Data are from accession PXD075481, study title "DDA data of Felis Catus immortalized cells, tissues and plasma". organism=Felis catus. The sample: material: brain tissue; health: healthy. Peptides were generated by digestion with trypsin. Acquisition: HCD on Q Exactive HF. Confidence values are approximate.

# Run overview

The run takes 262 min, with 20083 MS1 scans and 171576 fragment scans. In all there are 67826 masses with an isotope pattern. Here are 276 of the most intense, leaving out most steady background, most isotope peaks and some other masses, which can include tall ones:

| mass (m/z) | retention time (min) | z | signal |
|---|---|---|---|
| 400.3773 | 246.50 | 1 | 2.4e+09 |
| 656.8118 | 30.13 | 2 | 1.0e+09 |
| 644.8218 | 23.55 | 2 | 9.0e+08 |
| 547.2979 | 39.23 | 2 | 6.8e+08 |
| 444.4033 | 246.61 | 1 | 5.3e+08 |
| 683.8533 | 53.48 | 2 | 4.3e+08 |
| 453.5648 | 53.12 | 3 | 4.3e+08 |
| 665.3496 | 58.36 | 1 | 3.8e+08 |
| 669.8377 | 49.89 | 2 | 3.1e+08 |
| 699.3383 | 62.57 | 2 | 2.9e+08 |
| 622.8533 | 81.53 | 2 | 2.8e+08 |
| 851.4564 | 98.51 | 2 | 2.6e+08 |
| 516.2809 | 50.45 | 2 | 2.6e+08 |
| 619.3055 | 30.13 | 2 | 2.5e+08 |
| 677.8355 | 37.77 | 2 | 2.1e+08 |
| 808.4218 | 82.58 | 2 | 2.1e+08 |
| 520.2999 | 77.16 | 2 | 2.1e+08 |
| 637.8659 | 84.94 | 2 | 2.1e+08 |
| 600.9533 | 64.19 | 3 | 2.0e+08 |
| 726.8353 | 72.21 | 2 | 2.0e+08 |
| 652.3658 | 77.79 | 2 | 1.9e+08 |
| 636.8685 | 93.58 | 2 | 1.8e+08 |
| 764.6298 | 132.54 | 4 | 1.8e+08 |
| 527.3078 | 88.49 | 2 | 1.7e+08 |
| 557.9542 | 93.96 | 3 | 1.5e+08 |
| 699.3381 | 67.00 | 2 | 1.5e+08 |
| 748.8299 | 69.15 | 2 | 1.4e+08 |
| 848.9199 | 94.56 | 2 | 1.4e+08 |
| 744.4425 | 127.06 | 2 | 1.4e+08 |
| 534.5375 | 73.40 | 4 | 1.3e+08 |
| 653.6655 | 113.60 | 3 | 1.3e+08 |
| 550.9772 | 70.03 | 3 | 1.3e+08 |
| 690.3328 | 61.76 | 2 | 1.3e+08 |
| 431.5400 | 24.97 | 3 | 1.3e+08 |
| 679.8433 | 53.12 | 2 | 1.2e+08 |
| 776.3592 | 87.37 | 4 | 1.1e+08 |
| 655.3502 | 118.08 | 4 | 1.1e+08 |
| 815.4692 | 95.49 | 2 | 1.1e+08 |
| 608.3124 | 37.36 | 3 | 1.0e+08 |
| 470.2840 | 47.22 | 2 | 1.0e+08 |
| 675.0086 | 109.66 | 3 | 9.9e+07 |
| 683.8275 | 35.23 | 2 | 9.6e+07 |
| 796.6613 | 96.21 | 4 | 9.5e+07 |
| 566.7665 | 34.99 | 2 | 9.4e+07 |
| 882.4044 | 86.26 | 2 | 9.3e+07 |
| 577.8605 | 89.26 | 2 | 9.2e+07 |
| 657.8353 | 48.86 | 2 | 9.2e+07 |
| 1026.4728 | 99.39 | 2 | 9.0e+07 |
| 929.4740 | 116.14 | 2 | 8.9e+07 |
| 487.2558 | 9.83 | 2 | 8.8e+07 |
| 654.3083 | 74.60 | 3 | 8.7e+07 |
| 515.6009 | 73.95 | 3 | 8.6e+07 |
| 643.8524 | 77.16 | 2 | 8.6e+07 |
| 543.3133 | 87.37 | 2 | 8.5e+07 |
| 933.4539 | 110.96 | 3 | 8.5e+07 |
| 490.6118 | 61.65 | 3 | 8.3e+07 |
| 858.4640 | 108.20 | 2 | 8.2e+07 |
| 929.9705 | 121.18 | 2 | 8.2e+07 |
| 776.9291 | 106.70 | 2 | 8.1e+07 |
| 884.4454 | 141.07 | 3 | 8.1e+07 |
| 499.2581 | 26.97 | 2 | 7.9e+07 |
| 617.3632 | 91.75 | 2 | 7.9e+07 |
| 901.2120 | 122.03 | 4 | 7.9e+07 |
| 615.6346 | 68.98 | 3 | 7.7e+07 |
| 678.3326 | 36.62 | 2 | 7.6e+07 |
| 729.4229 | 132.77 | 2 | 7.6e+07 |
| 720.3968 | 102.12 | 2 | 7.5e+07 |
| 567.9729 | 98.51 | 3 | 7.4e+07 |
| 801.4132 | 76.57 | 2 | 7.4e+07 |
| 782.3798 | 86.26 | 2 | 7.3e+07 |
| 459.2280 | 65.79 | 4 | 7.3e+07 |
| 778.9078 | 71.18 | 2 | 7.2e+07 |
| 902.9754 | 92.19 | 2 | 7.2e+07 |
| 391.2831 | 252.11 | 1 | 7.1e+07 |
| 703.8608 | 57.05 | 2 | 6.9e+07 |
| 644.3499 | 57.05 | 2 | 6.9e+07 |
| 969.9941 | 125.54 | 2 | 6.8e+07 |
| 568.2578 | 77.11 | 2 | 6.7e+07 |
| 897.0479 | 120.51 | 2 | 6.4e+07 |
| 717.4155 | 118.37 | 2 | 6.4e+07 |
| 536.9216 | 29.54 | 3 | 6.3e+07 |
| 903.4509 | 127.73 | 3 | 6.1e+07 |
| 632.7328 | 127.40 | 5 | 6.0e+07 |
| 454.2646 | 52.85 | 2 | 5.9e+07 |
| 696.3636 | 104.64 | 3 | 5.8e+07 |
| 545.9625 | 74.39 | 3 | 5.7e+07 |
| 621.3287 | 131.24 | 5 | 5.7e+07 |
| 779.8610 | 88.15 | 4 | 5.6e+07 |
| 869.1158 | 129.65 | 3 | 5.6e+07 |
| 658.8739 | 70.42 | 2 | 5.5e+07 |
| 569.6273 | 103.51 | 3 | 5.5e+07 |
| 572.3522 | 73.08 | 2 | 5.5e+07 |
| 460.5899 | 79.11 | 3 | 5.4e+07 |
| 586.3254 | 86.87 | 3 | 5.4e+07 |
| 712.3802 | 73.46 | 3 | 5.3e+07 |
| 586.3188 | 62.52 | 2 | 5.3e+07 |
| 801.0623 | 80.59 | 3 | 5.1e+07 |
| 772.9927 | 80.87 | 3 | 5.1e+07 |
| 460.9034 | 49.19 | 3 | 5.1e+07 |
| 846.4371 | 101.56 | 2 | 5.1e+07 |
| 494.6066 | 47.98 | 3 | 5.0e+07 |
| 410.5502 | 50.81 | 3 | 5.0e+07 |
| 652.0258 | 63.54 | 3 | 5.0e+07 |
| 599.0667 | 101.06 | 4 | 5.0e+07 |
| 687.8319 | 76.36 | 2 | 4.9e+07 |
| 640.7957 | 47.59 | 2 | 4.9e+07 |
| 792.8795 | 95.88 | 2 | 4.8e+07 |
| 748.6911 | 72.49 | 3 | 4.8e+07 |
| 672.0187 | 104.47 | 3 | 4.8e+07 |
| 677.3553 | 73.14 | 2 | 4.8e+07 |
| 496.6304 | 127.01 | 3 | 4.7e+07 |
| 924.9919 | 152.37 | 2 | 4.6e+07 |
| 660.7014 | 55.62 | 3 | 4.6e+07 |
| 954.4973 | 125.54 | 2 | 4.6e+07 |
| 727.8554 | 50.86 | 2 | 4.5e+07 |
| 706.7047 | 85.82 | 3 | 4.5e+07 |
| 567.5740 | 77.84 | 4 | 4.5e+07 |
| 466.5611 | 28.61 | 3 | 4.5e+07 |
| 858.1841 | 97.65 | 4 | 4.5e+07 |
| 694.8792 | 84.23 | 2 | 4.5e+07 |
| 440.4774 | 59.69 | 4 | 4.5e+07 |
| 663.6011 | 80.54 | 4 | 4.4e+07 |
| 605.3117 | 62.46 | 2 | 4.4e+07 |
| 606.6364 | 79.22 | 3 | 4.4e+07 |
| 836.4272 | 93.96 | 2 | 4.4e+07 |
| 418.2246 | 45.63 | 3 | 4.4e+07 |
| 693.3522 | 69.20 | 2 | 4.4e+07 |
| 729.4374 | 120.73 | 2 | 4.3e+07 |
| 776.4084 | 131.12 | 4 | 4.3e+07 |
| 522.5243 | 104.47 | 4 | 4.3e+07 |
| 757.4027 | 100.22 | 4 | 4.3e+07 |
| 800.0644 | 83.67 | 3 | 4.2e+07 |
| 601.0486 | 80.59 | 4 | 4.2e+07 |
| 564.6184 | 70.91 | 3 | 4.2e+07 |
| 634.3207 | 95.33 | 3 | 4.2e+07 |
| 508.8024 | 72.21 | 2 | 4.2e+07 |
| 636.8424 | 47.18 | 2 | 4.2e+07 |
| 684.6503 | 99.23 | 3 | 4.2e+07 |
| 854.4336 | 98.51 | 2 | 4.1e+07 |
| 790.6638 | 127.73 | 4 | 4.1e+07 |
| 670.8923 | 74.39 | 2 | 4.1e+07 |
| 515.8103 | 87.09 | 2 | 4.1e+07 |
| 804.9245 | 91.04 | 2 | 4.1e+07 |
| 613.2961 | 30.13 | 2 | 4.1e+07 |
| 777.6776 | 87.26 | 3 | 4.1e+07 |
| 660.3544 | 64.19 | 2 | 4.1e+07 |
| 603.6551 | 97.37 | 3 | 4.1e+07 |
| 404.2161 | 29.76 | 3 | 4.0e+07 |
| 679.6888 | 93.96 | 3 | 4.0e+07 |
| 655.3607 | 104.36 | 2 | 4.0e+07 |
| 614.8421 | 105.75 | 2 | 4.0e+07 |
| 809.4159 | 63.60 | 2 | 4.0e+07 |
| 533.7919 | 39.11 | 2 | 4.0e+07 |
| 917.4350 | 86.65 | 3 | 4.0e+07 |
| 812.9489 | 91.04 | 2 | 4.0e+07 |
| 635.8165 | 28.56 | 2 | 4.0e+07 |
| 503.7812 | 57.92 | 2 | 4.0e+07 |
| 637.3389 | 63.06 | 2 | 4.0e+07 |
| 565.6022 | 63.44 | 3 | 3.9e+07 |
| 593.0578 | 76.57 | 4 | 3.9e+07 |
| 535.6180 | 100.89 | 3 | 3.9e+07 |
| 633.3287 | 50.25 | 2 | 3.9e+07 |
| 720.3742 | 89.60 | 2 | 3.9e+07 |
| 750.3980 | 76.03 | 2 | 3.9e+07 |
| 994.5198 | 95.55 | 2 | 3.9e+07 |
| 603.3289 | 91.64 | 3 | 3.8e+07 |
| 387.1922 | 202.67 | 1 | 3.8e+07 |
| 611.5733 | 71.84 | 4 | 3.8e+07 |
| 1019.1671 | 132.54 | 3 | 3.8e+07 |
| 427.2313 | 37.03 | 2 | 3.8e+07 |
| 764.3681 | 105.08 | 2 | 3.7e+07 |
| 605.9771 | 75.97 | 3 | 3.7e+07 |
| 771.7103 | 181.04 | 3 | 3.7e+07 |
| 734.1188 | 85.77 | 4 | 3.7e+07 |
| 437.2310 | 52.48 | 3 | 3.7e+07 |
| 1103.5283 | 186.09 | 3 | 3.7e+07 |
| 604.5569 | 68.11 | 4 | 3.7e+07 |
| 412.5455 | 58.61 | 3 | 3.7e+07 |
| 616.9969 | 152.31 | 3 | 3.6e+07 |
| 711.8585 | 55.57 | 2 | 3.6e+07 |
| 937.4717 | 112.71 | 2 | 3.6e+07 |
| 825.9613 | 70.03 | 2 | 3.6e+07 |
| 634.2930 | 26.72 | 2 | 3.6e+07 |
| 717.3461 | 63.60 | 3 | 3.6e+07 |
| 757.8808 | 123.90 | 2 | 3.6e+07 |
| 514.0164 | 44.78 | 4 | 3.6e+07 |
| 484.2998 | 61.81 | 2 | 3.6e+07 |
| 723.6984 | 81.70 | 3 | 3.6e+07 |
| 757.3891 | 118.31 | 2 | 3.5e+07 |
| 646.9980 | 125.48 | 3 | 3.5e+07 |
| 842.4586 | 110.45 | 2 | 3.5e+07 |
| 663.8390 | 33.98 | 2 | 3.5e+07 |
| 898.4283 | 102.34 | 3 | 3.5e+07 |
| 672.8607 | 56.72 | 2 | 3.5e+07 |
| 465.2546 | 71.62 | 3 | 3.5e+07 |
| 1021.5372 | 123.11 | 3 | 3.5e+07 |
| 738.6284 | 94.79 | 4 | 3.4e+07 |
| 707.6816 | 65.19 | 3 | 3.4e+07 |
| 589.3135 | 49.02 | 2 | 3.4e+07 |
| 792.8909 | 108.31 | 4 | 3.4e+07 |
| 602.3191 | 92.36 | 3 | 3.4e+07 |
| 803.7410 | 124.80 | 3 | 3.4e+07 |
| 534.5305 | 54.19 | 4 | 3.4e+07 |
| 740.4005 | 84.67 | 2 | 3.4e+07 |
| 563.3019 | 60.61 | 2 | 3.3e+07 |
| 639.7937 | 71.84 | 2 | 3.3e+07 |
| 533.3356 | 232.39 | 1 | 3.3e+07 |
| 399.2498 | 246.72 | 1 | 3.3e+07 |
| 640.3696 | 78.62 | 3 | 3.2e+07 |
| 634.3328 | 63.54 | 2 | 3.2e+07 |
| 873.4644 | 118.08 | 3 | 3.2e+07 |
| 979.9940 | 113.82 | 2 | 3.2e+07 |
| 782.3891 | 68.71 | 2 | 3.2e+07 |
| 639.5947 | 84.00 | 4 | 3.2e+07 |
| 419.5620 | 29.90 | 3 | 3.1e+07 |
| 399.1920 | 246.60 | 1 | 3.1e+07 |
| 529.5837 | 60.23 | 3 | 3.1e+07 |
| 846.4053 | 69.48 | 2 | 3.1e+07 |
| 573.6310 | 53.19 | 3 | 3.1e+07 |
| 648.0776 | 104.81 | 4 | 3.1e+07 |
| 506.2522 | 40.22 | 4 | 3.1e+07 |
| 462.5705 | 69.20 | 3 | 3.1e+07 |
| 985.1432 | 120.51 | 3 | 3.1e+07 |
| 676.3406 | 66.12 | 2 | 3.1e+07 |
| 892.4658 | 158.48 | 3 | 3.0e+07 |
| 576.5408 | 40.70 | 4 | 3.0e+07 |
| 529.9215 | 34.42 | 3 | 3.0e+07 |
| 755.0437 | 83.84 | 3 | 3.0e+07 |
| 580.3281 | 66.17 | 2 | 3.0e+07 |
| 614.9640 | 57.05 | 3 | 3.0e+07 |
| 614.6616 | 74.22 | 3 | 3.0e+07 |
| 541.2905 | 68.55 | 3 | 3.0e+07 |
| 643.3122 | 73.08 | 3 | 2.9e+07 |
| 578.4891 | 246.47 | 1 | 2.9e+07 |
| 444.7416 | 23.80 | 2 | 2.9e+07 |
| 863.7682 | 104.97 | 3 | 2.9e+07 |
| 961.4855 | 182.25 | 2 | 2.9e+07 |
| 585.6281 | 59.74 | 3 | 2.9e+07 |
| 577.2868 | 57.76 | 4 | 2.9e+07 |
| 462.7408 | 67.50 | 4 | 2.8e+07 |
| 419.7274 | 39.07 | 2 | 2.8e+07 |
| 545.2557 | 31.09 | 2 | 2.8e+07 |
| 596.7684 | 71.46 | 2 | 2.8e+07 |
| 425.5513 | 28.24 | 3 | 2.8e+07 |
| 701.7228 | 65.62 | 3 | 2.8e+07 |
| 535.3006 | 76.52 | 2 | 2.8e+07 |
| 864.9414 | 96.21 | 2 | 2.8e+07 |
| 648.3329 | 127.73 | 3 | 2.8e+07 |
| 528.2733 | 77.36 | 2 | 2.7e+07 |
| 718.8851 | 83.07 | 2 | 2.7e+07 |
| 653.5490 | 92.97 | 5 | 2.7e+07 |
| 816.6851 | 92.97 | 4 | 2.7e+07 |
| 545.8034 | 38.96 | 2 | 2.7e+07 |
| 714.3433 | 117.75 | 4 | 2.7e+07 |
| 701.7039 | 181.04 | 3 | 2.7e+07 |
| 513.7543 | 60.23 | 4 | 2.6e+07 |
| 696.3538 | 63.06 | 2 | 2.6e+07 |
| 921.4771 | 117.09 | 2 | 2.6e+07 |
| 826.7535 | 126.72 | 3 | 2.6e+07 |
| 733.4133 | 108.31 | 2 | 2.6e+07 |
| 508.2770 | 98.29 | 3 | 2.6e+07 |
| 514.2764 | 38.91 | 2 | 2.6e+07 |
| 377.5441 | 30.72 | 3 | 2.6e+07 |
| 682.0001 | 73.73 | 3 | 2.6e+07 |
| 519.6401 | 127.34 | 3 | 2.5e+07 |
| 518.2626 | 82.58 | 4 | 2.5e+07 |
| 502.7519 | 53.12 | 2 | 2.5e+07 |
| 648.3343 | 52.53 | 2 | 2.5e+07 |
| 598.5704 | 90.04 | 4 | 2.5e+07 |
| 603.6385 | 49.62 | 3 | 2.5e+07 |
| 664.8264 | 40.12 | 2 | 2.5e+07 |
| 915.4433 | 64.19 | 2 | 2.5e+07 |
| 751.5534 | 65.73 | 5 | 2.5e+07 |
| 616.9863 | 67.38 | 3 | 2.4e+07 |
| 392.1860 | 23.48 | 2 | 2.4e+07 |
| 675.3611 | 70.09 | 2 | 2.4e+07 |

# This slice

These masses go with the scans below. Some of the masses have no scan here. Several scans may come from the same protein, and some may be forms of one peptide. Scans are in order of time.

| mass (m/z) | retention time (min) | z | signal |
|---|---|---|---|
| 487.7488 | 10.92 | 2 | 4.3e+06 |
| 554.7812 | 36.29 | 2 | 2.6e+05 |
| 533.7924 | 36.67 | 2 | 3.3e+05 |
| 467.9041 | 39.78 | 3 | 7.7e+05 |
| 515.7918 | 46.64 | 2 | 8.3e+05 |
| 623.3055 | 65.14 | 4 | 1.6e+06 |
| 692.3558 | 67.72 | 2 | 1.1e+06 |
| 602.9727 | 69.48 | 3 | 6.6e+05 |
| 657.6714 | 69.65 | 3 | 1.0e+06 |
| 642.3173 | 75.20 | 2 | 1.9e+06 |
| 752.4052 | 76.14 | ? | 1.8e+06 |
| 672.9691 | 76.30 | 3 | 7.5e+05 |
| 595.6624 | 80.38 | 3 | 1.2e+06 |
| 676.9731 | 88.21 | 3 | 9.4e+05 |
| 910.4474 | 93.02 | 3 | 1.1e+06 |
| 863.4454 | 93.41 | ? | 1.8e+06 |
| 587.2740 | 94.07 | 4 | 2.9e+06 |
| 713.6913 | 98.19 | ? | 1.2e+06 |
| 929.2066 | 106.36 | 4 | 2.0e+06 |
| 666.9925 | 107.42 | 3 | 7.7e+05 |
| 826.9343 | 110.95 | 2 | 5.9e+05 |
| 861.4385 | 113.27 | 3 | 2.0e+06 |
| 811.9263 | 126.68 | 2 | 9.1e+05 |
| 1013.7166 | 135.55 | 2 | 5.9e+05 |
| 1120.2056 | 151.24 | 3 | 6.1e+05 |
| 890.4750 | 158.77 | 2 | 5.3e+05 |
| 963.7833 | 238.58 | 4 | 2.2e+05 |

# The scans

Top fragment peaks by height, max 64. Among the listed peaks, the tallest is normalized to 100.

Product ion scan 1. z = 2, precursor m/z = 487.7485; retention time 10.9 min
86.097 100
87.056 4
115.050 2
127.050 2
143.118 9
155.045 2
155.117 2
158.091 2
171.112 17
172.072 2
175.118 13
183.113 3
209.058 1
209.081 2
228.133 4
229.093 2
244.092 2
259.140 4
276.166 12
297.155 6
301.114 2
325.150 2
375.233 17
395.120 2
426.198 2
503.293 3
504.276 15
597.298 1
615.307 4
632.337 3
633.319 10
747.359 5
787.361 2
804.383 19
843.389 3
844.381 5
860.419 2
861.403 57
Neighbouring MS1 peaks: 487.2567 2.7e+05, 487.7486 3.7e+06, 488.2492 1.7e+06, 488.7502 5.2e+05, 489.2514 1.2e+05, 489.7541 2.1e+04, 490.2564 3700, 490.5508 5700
Fragment annotation:
175.118	y1 +R
747.359	y6
804.383	y7 +G
861.403	y8 +G
171.112	b2 +IG
228.133	b3 +G
158.091	y1-17
787.361	y7-17
843.389	y8-18
844.381	y8-17
297.155	b4-18
426.198	b5-18
143.118	a2
87.056	internal-GG-28
115.050	internal-GG
86.097	Imm-L/I
Possible peptides:
* IGGSERCPR 95%

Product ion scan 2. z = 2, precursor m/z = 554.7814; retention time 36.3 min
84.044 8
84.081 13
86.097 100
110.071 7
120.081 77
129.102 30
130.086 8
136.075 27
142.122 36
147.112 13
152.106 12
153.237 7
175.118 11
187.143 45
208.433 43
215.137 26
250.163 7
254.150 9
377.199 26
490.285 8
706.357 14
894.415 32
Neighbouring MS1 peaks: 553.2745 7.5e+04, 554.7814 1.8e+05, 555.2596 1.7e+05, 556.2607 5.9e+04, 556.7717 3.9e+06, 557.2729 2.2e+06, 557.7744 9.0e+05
Fragment annotation:
147.112	y1 +K
377.199	y3 +TE
490.285	y4 +I
706.357	y6 +SE
894.415	y8 +GM
215.137	b2 +LT
129.102	y1-18
130.086	y1-17
254.150	b3-18
187.143	a2
84.044	Imm-E-18
84.081	Imm-K-17
86.097	Imm-L/I
Possible peptides:
* LTGMSEITEK 99%

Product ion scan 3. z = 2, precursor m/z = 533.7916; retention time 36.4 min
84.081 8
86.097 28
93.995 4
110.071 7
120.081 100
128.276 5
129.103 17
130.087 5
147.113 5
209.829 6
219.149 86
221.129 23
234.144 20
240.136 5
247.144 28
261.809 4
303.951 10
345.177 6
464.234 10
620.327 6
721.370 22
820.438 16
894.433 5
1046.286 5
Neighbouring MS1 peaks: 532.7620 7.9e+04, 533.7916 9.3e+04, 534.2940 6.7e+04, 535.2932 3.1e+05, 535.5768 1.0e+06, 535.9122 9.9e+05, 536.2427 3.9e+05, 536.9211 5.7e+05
Fragment annotation:
147.113	y1 +K
234.144	y2 +S
464.234	y4 +TE
620.327	y6 +GV
721.370	y7 +T
820.438	y8 +V
247.144	b2 +FV
129.103	y1-18
130.087	y1-17
345.177	y3-18
219.149	a2
84.081	Imm-K-17
120.081	Imm-F
Possible peptides:
* FVVTGVTESK 99%

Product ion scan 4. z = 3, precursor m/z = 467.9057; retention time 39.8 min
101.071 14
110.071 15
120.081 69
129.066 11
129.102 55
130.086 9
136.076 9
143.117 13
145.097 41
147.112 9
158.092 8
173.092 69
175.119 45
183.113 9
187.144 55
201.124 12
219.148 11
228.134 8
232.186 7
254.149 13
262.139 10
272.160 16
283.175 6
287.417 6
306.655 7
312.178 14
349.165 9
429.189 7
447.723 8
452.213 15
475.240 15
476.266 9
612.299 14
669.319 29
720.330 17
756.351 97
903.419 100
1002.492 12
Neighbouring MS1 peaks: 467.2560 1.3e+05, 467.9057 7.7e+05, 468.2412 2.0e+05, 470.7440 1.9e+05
Fragment annotation:
175.119	y1 +R
312.178	y2 +H
475.240	y3 +Y
612.299	y4 +H
306.655	y4(2+)
669.319	y5 +G
756.351	y6 +S
903.419	y7 +F
452.213	y7(2+)
1002.492	y8 +V
129.066	b2 +AG
228.134	b3 +V
158.092	y1-17
101.071	a2
145.097	internal-TA-28
173.092	internal-TA
183.113	internal-VT-18
201.124	internal-VT
254.149	internal-VTA-18
272.160	internal-VTA
429.189	internal-FSGH
110.071	Imm-H
120.081	Imm-F
136.076	Imm-Y
Possible peptides:
* AGVTAVFSGHYHR 99%

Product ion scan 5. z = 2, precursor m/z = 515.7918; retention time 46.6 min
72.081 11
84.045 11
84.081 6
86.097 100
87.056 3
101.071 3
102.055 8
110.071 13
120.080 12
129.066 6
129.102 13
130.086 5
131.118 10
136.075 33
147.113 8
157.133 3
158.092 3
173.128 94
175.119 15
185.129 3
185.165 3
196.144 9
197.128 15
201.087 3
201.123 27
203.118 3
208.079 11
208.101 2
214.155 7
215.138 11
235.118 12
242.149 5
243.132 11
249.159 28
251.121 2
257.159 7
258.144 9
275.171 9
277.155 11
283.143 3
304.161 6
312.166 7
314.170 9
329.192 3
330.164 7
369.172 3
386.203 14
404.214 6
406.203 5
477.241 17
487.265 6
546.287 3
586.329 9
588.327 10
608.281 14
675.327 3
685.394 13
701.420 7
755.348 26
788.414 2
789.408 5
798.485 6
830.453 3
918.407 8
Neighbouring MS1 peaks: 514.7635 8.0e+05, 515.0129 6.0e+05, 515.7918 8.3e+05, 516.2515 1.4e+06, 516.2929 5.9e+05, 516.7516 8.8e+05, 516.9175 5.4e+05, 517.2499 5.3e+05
Fragment annotation:
147.113	y1 +K
275.171	y2 +Q
404.214	y3 +E
588.327	y5 +AI
701.420	y6 +I
830.453	y7 +E
201.123	b2 +SL
330.164	b3 +E
129.102	y1-18
130.086	y1-17
257.159	y2-18
258.144	y2-17
386.203	y3-18
173.128	a2
157.133	internal-IA-28
185.129	internal-IA
215.138	internal-LE-28
243.132	internal-LE
314.170	internal-EIA
84.045	Imm-E-18
84.081	Imm-K-17
86.097	Imm-L/I
101.071	Imm-Q
102.055	Imm-E
Possible peptides:
* SLEIAIEQK 99%

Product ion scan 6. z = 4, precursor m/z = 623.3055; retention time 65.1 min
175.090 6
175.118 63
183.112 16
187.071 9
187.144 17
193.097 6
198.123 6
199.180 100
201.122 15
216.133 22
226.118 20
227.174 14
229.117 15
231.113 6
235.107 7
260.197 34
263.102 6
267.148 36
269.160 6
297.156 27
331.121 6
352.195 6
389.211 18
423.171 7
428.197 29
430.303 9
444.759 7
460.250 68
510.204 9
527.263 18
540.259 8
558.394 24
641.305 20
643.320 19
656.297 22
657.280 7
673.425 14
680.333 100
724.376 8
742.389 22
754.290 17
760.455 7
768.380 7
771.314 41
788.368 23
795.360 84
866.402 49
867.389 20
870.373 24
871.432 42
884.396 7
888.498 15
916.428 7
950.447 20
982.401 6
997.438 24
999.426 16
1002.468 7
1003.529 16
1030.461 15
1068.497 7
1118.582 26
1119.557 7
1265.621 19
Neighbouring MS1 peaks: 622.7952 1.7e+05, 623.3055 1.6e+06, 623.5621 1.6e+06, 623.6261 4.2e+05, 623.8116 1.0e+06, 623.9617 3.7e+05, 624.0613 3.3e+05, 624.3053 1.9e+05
Fragment annotation:
260.197	y2 +LK
430.303	y4 +AV
558.394	y5 +K
673.425	y6 +D
888.498	y8 +SQ
444.759	y8(2+)
1003.529	y9 +D
1118.582	y10 +D
1265.621	y11 +F
227.174	b2 +II
866.402	b8-17
540.259	b10-17(2+)
199.180	a2
331.121	internal-DSQ
423.171	internal-NNGH
Possible peptides:
* IINNGHSFNVEFDDSQDKAVLK 90%
Probable co-eluting peptide: SKPGAAMVEMADGYAVDR/3 at m/z 623.30, with y1 175.118, b2 216.133, y3 389.211, y4 460.250, b7 643.320, y6 680.333, b8 742.389, y7 795.360, b9 871.432, y9 997.438, b10 1002.468

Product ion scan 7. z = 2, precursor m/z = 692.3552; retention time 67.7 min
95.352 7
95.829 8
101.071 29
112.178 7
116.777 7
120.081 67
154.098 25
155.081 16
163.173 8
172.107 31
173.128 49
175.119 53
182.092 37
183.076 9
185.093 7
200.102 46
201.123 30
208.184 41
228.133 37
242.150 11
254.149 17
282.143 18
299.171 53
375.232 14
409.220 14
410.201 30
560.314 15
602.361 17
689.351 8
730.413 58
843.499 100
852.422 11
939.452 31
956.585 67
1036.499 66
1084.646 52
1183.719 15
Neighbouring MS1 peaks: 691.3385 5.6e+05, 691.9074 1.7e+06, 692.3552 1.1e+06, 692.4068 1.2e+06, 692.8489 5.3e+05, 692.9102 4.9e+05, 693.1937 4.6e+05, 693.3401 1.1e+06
Fragment annotation:
175.119	y1 +R
560.314	y5
689.351	y6 +E
852.422	y7 +Y
939.452	y8 +S
1036.499	y9 +P
201.123	b2 +SL
173.128	a2
101.071	Imm-Q
120.081	Imm-F
Possible peptides:
* SLFPSYEQAVSR 99%
Probable co-eluting peptide: QAVQILQQVTVR/2 at m/z 691.91, with b2 200.102, b3 299.171, y3 375.232, y5 602.361, y7 843.499, y8 956.585, y9 1084.646, y10 1183.719

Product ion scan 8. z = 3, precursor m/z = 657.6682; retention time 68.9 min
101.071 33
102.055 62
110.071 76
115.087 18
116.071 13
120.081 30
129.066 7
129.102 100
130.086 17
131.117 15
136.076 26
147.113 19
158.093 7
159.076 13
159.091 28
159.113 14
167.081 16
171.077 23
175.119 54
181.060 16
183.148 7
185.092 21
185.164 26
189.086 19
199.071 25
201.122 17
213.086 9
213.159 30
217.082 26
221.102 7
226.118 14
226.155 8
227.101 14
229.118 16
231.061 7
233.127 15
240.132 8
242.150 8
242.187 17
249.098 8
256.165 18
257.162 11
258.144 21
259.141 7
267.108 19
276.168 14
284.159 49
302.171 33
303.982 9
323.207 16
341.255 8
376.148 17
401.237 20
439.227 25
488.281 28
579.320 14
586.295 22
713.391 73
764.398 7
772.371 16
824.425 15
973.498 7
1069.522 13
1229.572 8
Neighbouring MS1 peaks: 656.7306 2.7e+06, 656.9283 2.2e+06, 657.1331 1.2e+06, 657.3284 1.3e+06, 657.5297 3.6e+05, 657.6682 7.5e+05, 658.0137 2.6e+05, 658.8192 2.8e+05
Fragment annotation:
175.119	y1 +R
488.281	y4 +ALE
713.391	y6 +PQ
1229.572	y11
189.086	b2 +TS
302.171	b3 +L
401.237	b4 +V
158.093	y1-17
824.425	y7-17
171.077	b2-18
284.159	b3-18
101.071	Imm-Q
102.055	Imm-E
Possible peptides:
* TSLVIVESADDQPQALER 90%

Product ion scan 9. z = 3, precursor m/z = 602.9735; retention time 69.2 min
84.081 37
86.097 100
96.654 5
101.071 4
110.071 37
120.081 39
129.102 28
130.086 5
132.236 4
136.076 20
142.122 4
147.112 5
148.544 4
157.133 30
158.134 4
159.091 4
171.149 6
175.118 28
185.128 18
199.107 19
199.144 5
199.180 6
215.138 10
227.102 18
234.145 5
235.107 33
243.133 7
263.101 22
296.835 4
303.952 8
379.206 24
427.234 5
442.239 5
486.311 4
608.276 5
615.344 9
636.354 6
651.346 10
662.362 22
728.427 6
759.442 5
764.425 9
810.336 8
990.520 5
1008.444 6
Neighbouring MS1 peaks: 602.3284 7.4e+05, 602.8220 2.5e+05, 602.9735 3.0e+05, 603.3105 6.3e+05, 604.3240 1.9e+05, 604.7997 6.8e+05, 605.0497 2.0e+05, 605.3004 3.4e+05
Fragment annotation:
175.118	y1 +R
379.206	y3 +FG
608.276	y5 +ND
810.336	y7 +SD
1008.444	y9 +PT
486.311	b4
615.344	b5 +E
728.427	b6 +I
84.081	Imm-K-17
86.097	Imm-L/I
120.081	Imm-F
Possible peptides:
* KMILEIAPTSDNDFGR 99%

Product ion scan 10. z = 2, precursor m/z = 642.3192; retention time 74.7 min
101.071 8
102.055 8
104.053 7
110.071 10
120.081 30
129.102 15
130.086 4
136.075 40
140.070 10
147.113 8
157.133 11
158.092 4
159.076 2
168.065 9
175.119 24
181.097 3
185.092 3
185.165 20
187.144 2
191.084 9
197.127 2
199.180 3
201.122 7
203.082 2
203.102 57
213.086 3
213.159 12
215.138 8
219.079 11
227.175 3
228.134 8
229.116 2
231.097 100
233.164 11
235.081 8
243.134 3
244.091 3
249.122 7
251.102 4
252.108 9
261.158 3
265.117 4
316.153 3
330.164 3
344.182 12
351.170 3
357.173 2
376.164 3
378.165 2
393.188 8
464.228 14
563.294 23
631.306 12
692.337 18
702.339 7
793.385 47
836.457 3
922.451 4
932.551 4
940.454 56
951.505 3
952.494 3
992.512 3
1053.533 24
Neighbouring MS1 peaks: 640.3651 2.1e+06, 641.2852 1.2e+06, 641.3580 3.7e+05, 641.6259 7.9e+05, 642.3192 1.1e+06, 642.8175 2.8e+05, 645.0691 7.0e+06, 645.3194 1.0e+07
Fragment annotation:
175.119	y1 +R
393.188	y3 +SM
464.228	y4 +A
563.294	y5 +V
692.337	y6 +E
793.385	y7 +T
940.454	y8 +F
1053.533	y9 +I
231.097	b2 +TE
344.182	b3 +I
158.092	y1-17
376.164	y3-17
213.086	b2-18
203.102	a2
159.076	internal-AS
191.084	internal-SM-28
201.122	internal-EV-28
215.138	internal-EI-28
219.079	internal-SM
229.116	internal-EV
233.164	internal-IF-28
243.134	internal-EI
249.122	internal-FT
261.158	internal-IF
330.164	internal-TEV
378.165	internal-FTE
102.055	Imm-E
104.053	Imm-M
120.081	Imm-F
Possible peptides:
* TEIFTEVASMR 99%

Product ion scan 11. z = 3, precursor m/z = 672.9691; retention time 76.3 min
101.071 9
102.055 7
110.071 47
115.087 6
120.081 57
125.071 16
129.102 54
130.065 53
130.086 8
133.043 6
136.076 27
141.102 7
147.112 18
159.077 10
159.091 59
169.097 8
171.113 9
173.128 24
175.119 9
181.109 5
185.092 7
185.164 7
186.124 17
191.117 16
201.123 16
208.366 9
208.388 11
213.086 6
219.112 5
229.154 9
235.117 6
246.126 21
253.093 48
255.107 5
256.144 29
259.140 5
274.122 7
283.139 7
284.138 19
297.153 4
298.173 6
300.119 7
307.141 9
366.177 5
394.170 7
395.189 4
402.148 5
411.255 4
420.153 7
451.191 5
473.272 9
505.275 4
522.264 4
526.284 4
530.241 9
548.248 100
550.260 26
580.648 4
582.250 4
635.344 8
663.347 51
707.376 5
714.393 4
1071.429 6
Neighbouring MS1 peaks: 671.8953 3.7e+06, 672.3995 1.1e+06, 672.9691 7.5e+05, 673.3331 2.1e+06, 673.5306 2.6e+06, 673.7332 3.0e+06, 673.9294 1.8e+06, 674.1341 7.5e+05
Fragment annotation:
147.112	y1 +K
307.141	y2 +C(cam)
394.170	y3 +S
451.191	y4 +G
548.248	y5 +P
1071.429	y10
253.093	b2 +HD
550.260	b5 +PSL
663.347	b6 +L
129.102	y1-18
130.086	y1-17
530.241	y5-18
522.264	a5
635.344	a6
159.077	internal-SA
173.128	internal-SL-28
185.092	internal-PS
201.123	internal-SL
213.086	internal-DP
256.144	internal-PW-28
284.138	internal-PW
298.173	internal-PSL
300.119	internal-DPS
110.071	Imm-H
133.043	Imm-C(cam)
136.076	Imm-Y
159.091	Imm-W
Possible peptides:
* HDPSLLPWSASYDPGSC(cam)K 99%

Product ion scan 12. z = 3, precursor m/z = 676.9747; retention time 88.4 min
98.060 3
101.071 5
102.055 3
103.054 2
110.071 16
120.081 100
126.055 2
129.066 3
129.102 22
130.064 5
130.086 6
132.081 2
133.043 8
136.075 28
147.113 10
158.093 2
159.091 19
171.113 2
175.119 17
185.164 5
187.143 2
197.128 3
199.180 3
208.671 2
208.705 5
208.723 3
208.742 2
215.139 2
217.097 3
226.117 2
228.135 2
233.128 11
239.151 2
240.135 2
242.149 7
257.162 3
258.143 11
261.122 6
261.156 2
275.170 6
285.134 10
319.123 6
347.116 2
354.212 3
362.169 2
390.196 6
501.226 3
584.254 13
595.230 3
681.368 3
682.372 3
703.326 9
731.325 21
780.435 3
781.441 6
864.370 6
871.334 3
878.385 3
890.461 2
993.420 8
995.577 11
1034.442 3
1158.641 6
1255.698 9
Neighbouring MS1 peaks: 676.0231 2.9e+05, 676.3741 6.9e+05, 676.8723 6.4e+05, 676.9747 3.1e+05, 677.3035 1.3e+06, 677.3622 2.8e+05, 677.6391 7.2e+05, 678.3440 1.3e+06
Fragment annotation:
147.113	y1 +K
275.170	y2 +Q
390.196	y3 +D
864.370	y6 +C(cam)WQ
285.134	b2 +HF
584.254	b6
731.325	b7 +F
878.385	b8 +F
129.102	y1-18
130.086	y1-17
257.162	y2-18
258.143	y2-17
501.226	y4-17
1034.442	b10-18
703.326	a7
319.123	internal-C(cam)W-28
347.116	internal-C(cam)W
101.071	Imm-Q
110.071	Imm-H
120.081	Imm-F
133.043	Imm-C(cam)
159.091	Imm-W
Possible peptides:
* HFGQGGFFSSLC(cam)WQDQK 99%

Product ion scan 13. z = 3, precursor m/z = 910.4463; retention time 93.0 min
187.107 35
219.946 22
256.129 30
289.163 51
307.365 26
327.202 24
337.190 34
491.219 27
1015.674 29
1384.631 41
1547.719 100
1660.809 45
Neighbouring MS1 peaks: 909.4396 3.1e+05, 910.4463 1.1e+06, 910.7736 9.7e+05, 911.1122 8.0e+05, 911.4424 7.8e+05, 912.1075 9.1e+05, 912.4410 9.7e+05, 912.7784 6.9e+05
Fragment annotation:
289.163	y2 +NR
491.219	y4 +SD
1384.631	y12
1547.719	y13 +Y
1660.809	y14 +L
187.107	b2 +VS
256.129	b3-18
337.190	internal-PAPA
Possible peptides:
* VSSSPAPAVSWLYHNEEVTAISDNR 90%

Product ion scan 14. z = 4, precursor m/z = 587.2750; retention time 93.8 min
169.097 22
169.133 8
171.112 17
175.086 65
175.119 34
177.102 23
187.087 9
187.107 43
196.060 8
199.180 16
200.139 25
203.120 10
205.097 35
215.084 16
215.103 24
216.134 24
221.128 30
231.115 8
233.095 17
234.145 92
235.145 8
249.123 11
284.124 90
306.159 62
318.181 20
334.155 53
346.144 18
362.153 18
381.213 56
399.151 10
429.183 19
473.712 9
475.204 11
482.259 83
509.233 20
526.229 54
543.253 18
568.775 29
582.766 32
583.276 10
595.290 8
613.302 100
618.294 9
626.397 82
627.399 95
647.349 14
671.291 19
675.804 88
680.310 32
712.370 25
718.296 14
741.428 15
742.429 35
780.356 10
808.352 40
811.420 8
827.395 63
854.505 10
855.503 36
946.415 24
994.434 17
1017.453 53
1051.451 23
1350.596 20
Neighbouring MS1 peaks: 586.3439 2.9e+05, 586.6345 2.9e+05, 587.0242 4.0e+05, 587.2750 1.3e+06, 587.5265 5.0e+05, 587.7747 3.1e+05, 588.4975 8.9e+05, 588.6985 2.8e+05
Fragment annotation:
234.145	y2 +SK
381.213	y3 +F
482.259	y4 +T
613.302	y5 +M
712.370	y6 +V
827.395	y7 +D
334.155	b2 +FW
671.291	b5 +AHE
808.352	b6 +H
994.434	b7 +W
1051.451	b8 +G
526.229	b8(2+)
582.766	b9(2+) +L
618.294	b10(2+) +A
1350.596	b11 +D
675.804	b11(2+)
216.134	y2-18
595.290	y5-18
306.159	a2
780.356	a6
169.097	internal-PA
171.112	internal-GL
187.107	internal-DV-28
203.120	internal-VM-28
215.084	internal-MT-18
215.103	internal-DV
221.128	internal-TF-28
231.115	internal-VM
233.095	internal-MT
249.123	internal-TF
284.124	internal-ADP
346.144	internal-DVM
399.151	internal-DPAD
475.204	internal-AHEH
Possible peptides:
* FWAHEHWGLADPADVMTFSK isolated at M+1 99%

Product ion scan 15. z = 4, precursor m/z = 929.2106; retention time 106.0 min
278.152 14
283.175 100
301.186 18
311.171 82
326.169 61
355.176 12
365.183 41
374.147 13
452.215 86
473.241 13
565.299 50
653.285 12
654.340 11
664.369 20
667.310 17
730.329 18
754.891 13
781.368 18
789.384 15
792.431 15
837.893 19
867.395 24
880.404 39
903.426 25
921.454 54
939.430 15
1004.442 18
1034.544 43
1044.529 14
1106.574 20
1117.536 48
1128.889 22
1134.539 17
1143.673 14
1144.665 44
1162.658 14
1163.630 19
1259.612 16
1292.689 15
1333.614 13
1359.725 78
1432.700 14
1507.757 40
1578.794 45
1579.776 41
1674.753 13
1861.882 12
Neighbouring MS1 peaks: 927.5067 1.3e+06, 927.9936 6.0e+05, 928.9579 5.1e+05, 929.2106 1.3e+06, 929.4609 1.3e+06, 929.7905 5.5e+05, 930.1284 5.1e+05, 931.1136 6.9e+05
Fragment annotation:
278.152	y2 +MK
365.183	y3 +S
452.215	y4 +S
565.299	y5 +L
664.369	y6 +V
792.431	y7 +Q
921.454	y8 +E
1034.544	y9 +L
1162.658	y10 +K
1507.757	y13 +SEE
1578.794	y14 +A
654.340	b7
903.426	y16-18(2+)
311.171	b4-18
326.169	internal-PVE
374.147	internal-QNM
Possible peptides:
* AASVPVEFQEHHLSEVQNMASEEKLEQVLSSMK isolated at M+2 40%
* AASVPVEFQEHHLSEVQN(deam)MASEEKLEQVLSSMK isolated at M+1 25%
* AASVPVEFQEHHLSEVQ(deam)NMASEEKLEQVLSSMK isolated at M+1 10%
* AASVPVEFQ(deam)EHHLSEVQNMASEEKLEQVLSSMK isolated at M+1 10%
Either deamidation, or the instrument picked a heavier isotope.

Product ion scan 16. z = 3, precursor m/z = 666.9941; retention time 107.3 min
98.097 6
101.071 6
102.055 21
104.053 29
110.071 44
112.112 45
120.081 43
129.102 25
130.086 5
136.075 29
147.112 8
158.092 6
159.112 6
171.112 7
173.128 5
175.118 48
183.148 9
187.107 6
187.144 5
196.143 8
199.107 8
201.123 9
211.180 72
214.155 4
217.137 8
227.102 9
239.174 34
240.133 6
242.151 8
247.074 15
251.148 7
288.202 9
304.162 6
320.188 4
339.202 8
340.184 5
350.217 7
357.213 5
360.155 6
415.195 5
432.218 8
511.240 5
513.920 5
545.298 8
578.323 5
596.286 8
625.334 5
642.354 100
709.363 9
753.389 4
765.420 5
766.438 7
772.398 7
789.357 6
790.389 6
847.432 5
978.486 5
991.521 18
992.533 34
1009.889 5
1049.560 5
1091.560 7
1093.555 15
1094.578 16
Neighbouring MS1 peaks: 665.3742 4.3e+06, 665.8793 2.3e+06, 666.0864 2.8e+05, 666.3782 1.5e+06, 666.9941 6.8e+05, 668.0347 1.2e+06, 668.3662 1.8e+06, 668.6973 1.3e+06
Fragment annotation:
175.118	y1 +R
304.162	y2 +E
432.218	y3 +Q
545.298	y4 +L
642.354	y5 +P
247.074	b2 +MD
360.155	b3 +I
596.286	b5 +VH
709.363	b6 +L
158.092	y1-17
415.195	y3-17
625.334	y5-17
753.389	y6-18
339.202	internal-PLQ
340.184	internal-EPL
350.217	internal-IVH
101.071	Imm-Q
102.055	Imm-E
104.053	Imm-M
110.071	Imm-H
Possible peptides:
* MDIVHLMEASTEPLQER 99%

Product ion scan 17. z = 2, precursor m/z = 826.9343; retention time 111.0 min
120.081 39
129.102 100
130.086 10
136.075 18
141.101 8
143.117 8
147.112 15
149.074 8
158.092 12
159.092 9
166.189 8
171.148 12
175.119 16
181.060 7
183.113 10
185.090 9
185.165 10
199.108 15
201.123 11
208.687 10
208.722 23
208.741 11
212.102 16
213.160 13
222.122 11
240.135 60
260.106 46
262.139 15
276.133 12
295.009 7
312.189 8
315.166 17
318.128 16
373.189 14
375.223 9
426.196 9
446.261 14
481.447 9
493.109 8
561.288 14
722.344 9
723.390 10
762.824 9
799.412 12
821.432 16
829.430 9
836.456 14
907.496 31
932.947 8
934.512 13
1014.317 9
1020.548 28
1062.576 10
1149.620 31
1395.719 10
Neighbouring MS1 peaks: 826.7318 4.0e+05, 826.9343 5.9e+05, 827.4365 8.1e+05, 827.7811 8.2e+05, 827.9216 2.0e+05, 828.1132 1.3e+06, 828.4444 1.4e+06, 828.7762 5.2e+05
Fragment annotation:
147.112	y1 +K
262.139	y2 +D
375.223	y3 +L
446.261	y4 +A
561.288	y5 +D
821.432	y7 +FL
934.512	y8 +L
1062.576	y9 +Q
1395.719	y12 +GEF
315.166	b3 +EKG
129.102	y1-18
130.086	y1-17
240.135	b2-18
426.196	b4-18
120.081	Imm-F
Possible peptides:
* EKGEFQLFLDALDK 99%

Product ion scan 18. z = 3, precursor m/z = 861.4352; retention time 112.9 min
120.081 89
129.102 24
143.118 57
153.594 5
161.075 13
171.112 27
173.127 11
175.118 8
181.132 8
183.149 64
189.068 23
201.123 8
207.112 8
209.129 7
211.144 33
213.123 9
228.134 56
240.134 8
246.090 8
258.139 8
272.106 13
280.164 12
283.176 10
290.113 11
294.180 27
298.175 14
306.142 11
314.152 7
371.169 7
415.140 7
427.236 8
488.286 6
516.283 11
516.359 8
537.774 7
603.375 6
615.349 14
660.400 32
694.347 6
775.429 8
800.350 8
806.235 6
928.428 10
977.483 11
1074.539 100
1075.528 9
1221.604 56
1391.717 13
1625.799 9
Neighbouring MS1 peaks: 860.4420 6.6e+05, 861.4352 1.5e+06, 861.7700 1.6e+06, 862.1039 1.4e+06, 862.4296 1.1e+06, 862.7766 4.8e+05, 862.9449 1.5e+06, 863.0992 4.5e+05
Fragment annotation:
603.375	y5
660.400	y6 +G
775.429	y7 +D
977.483	y9 +SD
1074.539	y10 +P
537.774	y10(2+)
1221.604	y11 +F
1391.717	y13 +AV
1625.799	y15 +SF
171.112	b2 +GI
228.134	b3 +G
129.102	y1-18
1075.528	y20-17(2+)
143.118	a2
161.075	internal-GM-28
173.127	internal-TV-28
183.149	internal-PI-28
189.068	internal-GM
201.123	internal-TV
211.144	internal-PI
246.090	internal-GMG
280.164	internal-TVP-18
298.175	internal-TVP
306.142	internal-SFA
516.283	internal-PISFA
615.349	internal-PISFAV
120.081	Imm-F
Possible peptides:
* GIGMGMTVPISFAVFPSDDGSLQKK 90%

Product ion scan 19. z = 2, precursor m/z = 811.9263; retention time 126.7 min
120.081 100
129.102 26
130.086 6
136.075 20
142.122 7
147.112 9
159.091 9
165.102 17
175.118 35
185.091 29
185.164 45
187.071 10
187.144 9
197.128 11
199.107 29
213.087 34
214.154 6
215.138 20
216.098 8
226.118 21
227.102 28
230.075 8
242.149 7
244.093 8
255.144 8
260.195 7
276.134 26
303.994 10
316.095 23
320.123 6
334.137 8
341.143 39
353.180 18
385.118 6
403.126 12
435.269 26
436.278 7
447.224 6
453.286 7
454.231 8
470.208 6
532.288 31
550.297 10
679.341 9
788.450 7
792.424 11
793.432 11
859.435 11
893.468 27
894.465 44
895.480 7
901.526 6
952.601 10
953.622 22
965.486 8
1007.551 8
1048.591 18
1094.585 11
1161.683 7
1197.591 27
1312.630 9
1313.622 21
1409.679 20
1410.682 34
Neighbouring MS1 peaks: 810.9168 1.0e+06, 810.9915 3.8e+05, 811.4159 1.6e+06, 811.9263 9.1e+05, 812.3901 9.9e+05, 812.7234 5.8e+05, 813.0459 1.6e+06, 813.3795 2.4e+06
Fragment annotation:
147.112	y1 +K
788.450	y7
901.526	y8 +L
1048.591	y9 +F
1161.683	y10 +L
187.071	b2 +GE
334.137	b3 +F
129.102	y1-18
130.086	y1-17
120.081	Imm-F
Possible peptides:
* GEFQLFLDALDKVK 90%

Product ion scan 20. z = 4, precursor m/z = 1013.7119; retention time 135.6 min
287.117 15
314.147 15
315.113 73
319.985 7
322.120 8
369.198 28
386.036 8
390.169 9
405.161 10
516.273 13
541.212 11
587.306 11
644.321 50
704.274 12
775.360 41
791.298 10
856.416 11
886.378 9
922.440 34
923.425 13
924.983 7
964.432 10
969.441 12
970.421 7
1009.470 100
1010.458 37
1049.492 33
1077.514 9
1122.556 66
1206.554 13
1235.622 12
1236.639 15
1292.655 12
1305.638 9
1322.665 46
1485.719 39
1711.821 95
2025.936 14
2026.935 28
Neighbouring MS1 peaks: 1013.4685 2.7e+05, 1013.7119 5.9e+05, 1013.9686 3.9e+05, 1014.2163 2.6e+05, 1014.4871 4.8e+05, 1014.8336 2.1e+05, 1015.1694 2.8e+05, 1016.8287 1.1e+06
Fragment annotation:
369.198	y3 +HGR
516.273	y4 +F
587.306	y5 +A
644.321	y6 +G
775.360	y7 +M
922.440	y8 +F
1009.470	y9 +S
1122.556	y10 +L
1235.622	y11 +I
1322.665	y12 +S
1485.719	y13 +Y
1711.821	y15 +PE
856.416	y15(2+)
2025.936	y18 +PGC(cam)
964.432	b9
1077.514	b10 +L
1206.554	b11 +E
1305.638	y12-17
314.147	internal-NQA
315.113	internal-PGC(cam)
405.161	internal-C(cam)MI
2026.935	y18+i
Possible peptides:
* GQTGFSKEELETC(cam)MINQAPGC(cam)PEYSILSFMGAFHGR isolated at M+2 65%
* GQTGFSKEELETC(cam)MIN(deam)QAPGC(cam)PEYSILSFMGAFHGR isolated at M+1 20%
Either deamidation, or the instrument picked a heavier isotope.

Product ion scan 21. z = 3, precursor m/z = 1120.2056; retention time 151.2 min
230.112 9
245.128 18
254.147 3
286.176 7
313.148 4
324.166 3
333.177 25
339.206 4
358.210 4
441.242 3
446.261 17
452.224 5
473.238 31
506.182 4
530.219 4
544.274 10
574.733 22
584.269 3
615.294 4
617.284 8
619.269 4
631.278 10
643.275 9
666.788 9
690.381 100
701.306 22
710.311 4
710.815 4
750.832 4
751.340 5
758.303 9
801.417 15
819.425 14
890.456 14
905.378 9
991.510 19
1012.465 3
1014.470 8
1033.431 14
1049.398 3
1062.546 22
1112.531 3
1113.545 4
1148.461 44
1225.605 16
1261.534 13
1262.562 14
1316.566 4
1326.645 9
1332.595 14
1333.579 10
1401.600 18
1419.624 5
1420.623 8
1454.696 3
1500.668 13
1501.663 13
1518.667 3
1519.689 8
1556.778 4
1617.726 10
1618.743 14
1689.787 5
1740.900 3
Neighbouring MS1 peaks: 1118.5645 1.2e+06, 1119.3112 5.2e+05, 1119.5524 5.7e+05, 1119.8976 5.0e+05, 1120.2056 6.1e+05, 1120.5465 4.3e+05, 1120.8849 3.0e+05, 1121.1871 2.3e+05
Fragment annotation: no assignments
Possible peptides: no reliable match

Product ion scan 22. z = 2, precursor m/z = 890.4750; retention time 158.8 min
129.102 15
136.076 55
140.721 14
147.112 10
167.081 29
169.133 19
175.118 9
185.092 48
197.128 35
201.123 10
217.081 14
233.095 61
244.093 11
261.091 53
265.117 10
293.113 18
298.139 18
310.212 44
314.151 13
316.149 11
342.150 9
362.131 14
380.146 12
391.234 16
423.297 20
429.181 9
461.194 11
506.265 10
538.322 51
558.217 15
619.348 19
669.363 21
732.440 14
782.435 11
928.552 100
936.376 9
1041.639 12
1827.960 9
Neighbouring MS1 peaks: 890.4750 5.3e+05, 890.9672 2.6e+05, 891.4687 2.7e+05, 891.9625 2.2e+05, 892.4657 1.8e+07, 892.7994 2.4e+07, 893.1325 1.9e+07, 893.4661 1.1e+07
Fragment annotation:
147.112	y1 +K
391.234	y3 +MI
506.265	y4 +D
619.348	y5 +L
732.440	y6 +I
928.552	y8 +PV
1041.639	y9 +L
261.091	b2 +EM
129.102	y1-18
342.150	b3-18
558.217	b5-18
233.095	a2
169.133	internal-PV-28
197.128	internal-PV
217.081	internal-DT
265.117	internal-TY
298.139	internal-VDT-18
310.212	internal-LPV
316.149	internal-VDT
380.146	internal-DTY
423.297	internal-LPVI
538.322	internal-PVILD
669.363	internal-PVILDM
136.076	Imm-Y
Possible peptides:
* EMVDTYLPVILDMIK 99%

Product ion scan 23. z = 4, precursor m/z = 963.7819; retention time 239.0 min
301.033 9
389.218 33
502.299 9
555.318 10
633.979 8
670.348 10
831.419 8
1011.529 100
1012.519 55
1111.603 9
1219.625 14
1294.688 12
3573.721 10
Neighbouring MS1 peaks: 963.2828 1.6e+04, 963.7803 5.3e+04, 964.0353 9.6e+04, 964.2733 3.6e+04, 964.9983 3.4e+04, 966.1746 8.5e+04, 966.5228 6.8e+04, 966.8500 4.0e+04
Fragment annotation:
555.318	y5
670.348	y6 +D
1011.529	y9 +PML
1294.688	y12 +ALV
389.218	b3 +LQF
502.299	b4 +I
1219.625	b10
Possible peptides:
* LQFILAEEQFILSQIALLEQVEALVPMLDSAHIK isolated at M+2 50%

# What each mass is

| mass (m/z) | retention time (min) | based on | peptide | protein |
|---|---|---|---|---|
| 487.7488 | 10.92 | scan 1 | IGGSERCPR | CSRP1 |
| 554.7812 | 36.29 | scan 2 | LTGMSEITEK | AP3B2 |
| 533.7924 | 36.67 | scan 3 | FVVTGVTESK | ANK2 |
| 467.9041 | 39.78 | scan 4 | AGVTAVFSGHYHR | CPPED1 |
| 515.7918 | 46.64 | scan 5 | SLEIAIEQK | ERC2 |
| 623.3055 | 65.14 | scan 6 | IINNGHSFNVEFDDSQDKAVLK | CA2 |
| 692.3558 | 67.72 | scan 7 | SLFPSYEQAVSR | CA2 |
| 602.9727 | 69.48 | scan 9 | KMILEIAPTSDNDFGR | NCAM2 |
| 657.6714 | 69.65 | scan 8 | TSLVIVESADDQPQALER | ANK2 |
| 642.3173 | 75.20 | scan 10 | TEIFTEVASMR | ANK2 |
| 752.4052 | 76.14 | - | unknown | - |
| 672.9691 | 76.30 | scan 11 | HDPSLLPWSASYDPGSC(cam)K | CA3 |
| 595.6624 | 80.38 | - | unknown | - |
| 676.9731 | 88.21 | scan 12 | HFGQGGFFSSLC(cam)WQDQK | DNAJC6 |
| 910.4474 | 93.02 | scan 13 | VSSSPAPAVSWLYHNEEVTAISDNR | NCAM2 |
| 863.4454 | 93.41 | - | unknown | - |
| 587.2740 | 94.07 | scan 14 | FWAHEHWGLADPADVMTFSK isolated at M+1 | ABAT |
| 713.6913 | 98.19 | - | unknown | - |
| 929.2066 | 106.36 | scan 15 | AASVPVEFQEHHLSEVQNMASEEKLEQVLSSMK isolated at M+2 (uncertain) | IDH3B |
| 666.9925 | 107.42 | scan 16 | MDIVHLMEASTEPLQER | ANK2 |
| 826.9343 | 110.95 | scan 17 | EKGEFQLFLDALDK | CA3 |
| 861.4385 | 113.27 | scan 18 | GIGMGMTVPISFAVFPSDDGSLQKK | HEBP1 |
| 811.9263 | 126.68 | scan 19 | GEFQLFLDALDKVK | CA3 |
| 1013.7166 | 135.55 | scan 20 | GQTGFSKEELETC(cam)MINQAPGC(cam)PEYSILSFMGAFHGR isolated at M+2 (uncertain) | ABAT |
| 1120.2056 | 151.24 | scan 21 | unknown | - |
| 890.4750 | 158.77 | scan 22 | EMVDTYLPVILDMIK | PSAP |
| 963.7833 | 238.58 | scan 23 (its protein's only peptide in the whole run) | LQFILAEEQFILSQIALLEQVEALVPMLDSAHIK isolated at M+2 (uncertain) | DCTN3, if the peptide is right (rests on one peptide) |

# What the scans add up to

- Scans 3, 8, 10 and 16: 4 peptides of Ankyrin 2 (ANK2, A0ABI7Y0V4). These scans cover residues 2081-2090, 2522-2532, 3667-3683 and 3867-3884 of its 4159 residues.
- Scans 6 and 7: 2 peptides of Carbonic anhydrase (CA2, A0ABI7XXQ5). These scans cover residues 49-60 and 62-83 of its 263 residues.
- Scans 9 and 13: 2 peptides of Neural cell adhesion molecule 2 (NCAM2, A0ABI7WEP8). These scans cover residues 151-175 and 470-485 of its 850 residues.
- Scans 11, 17 and 19: 3 peptides of Carbonic anhydrase (CA3, A0ABI7XYG0). These scans cover residues 40-57 and 152-167 of its 260 residues.
- Scans 14 and 20: 2 peptides of 4-aminobutyrate aminotransferase, mitochondrial (ABAT, A0ABI7WQ92). These scans cover residues 185-220 and 338-357 of its 500 residues.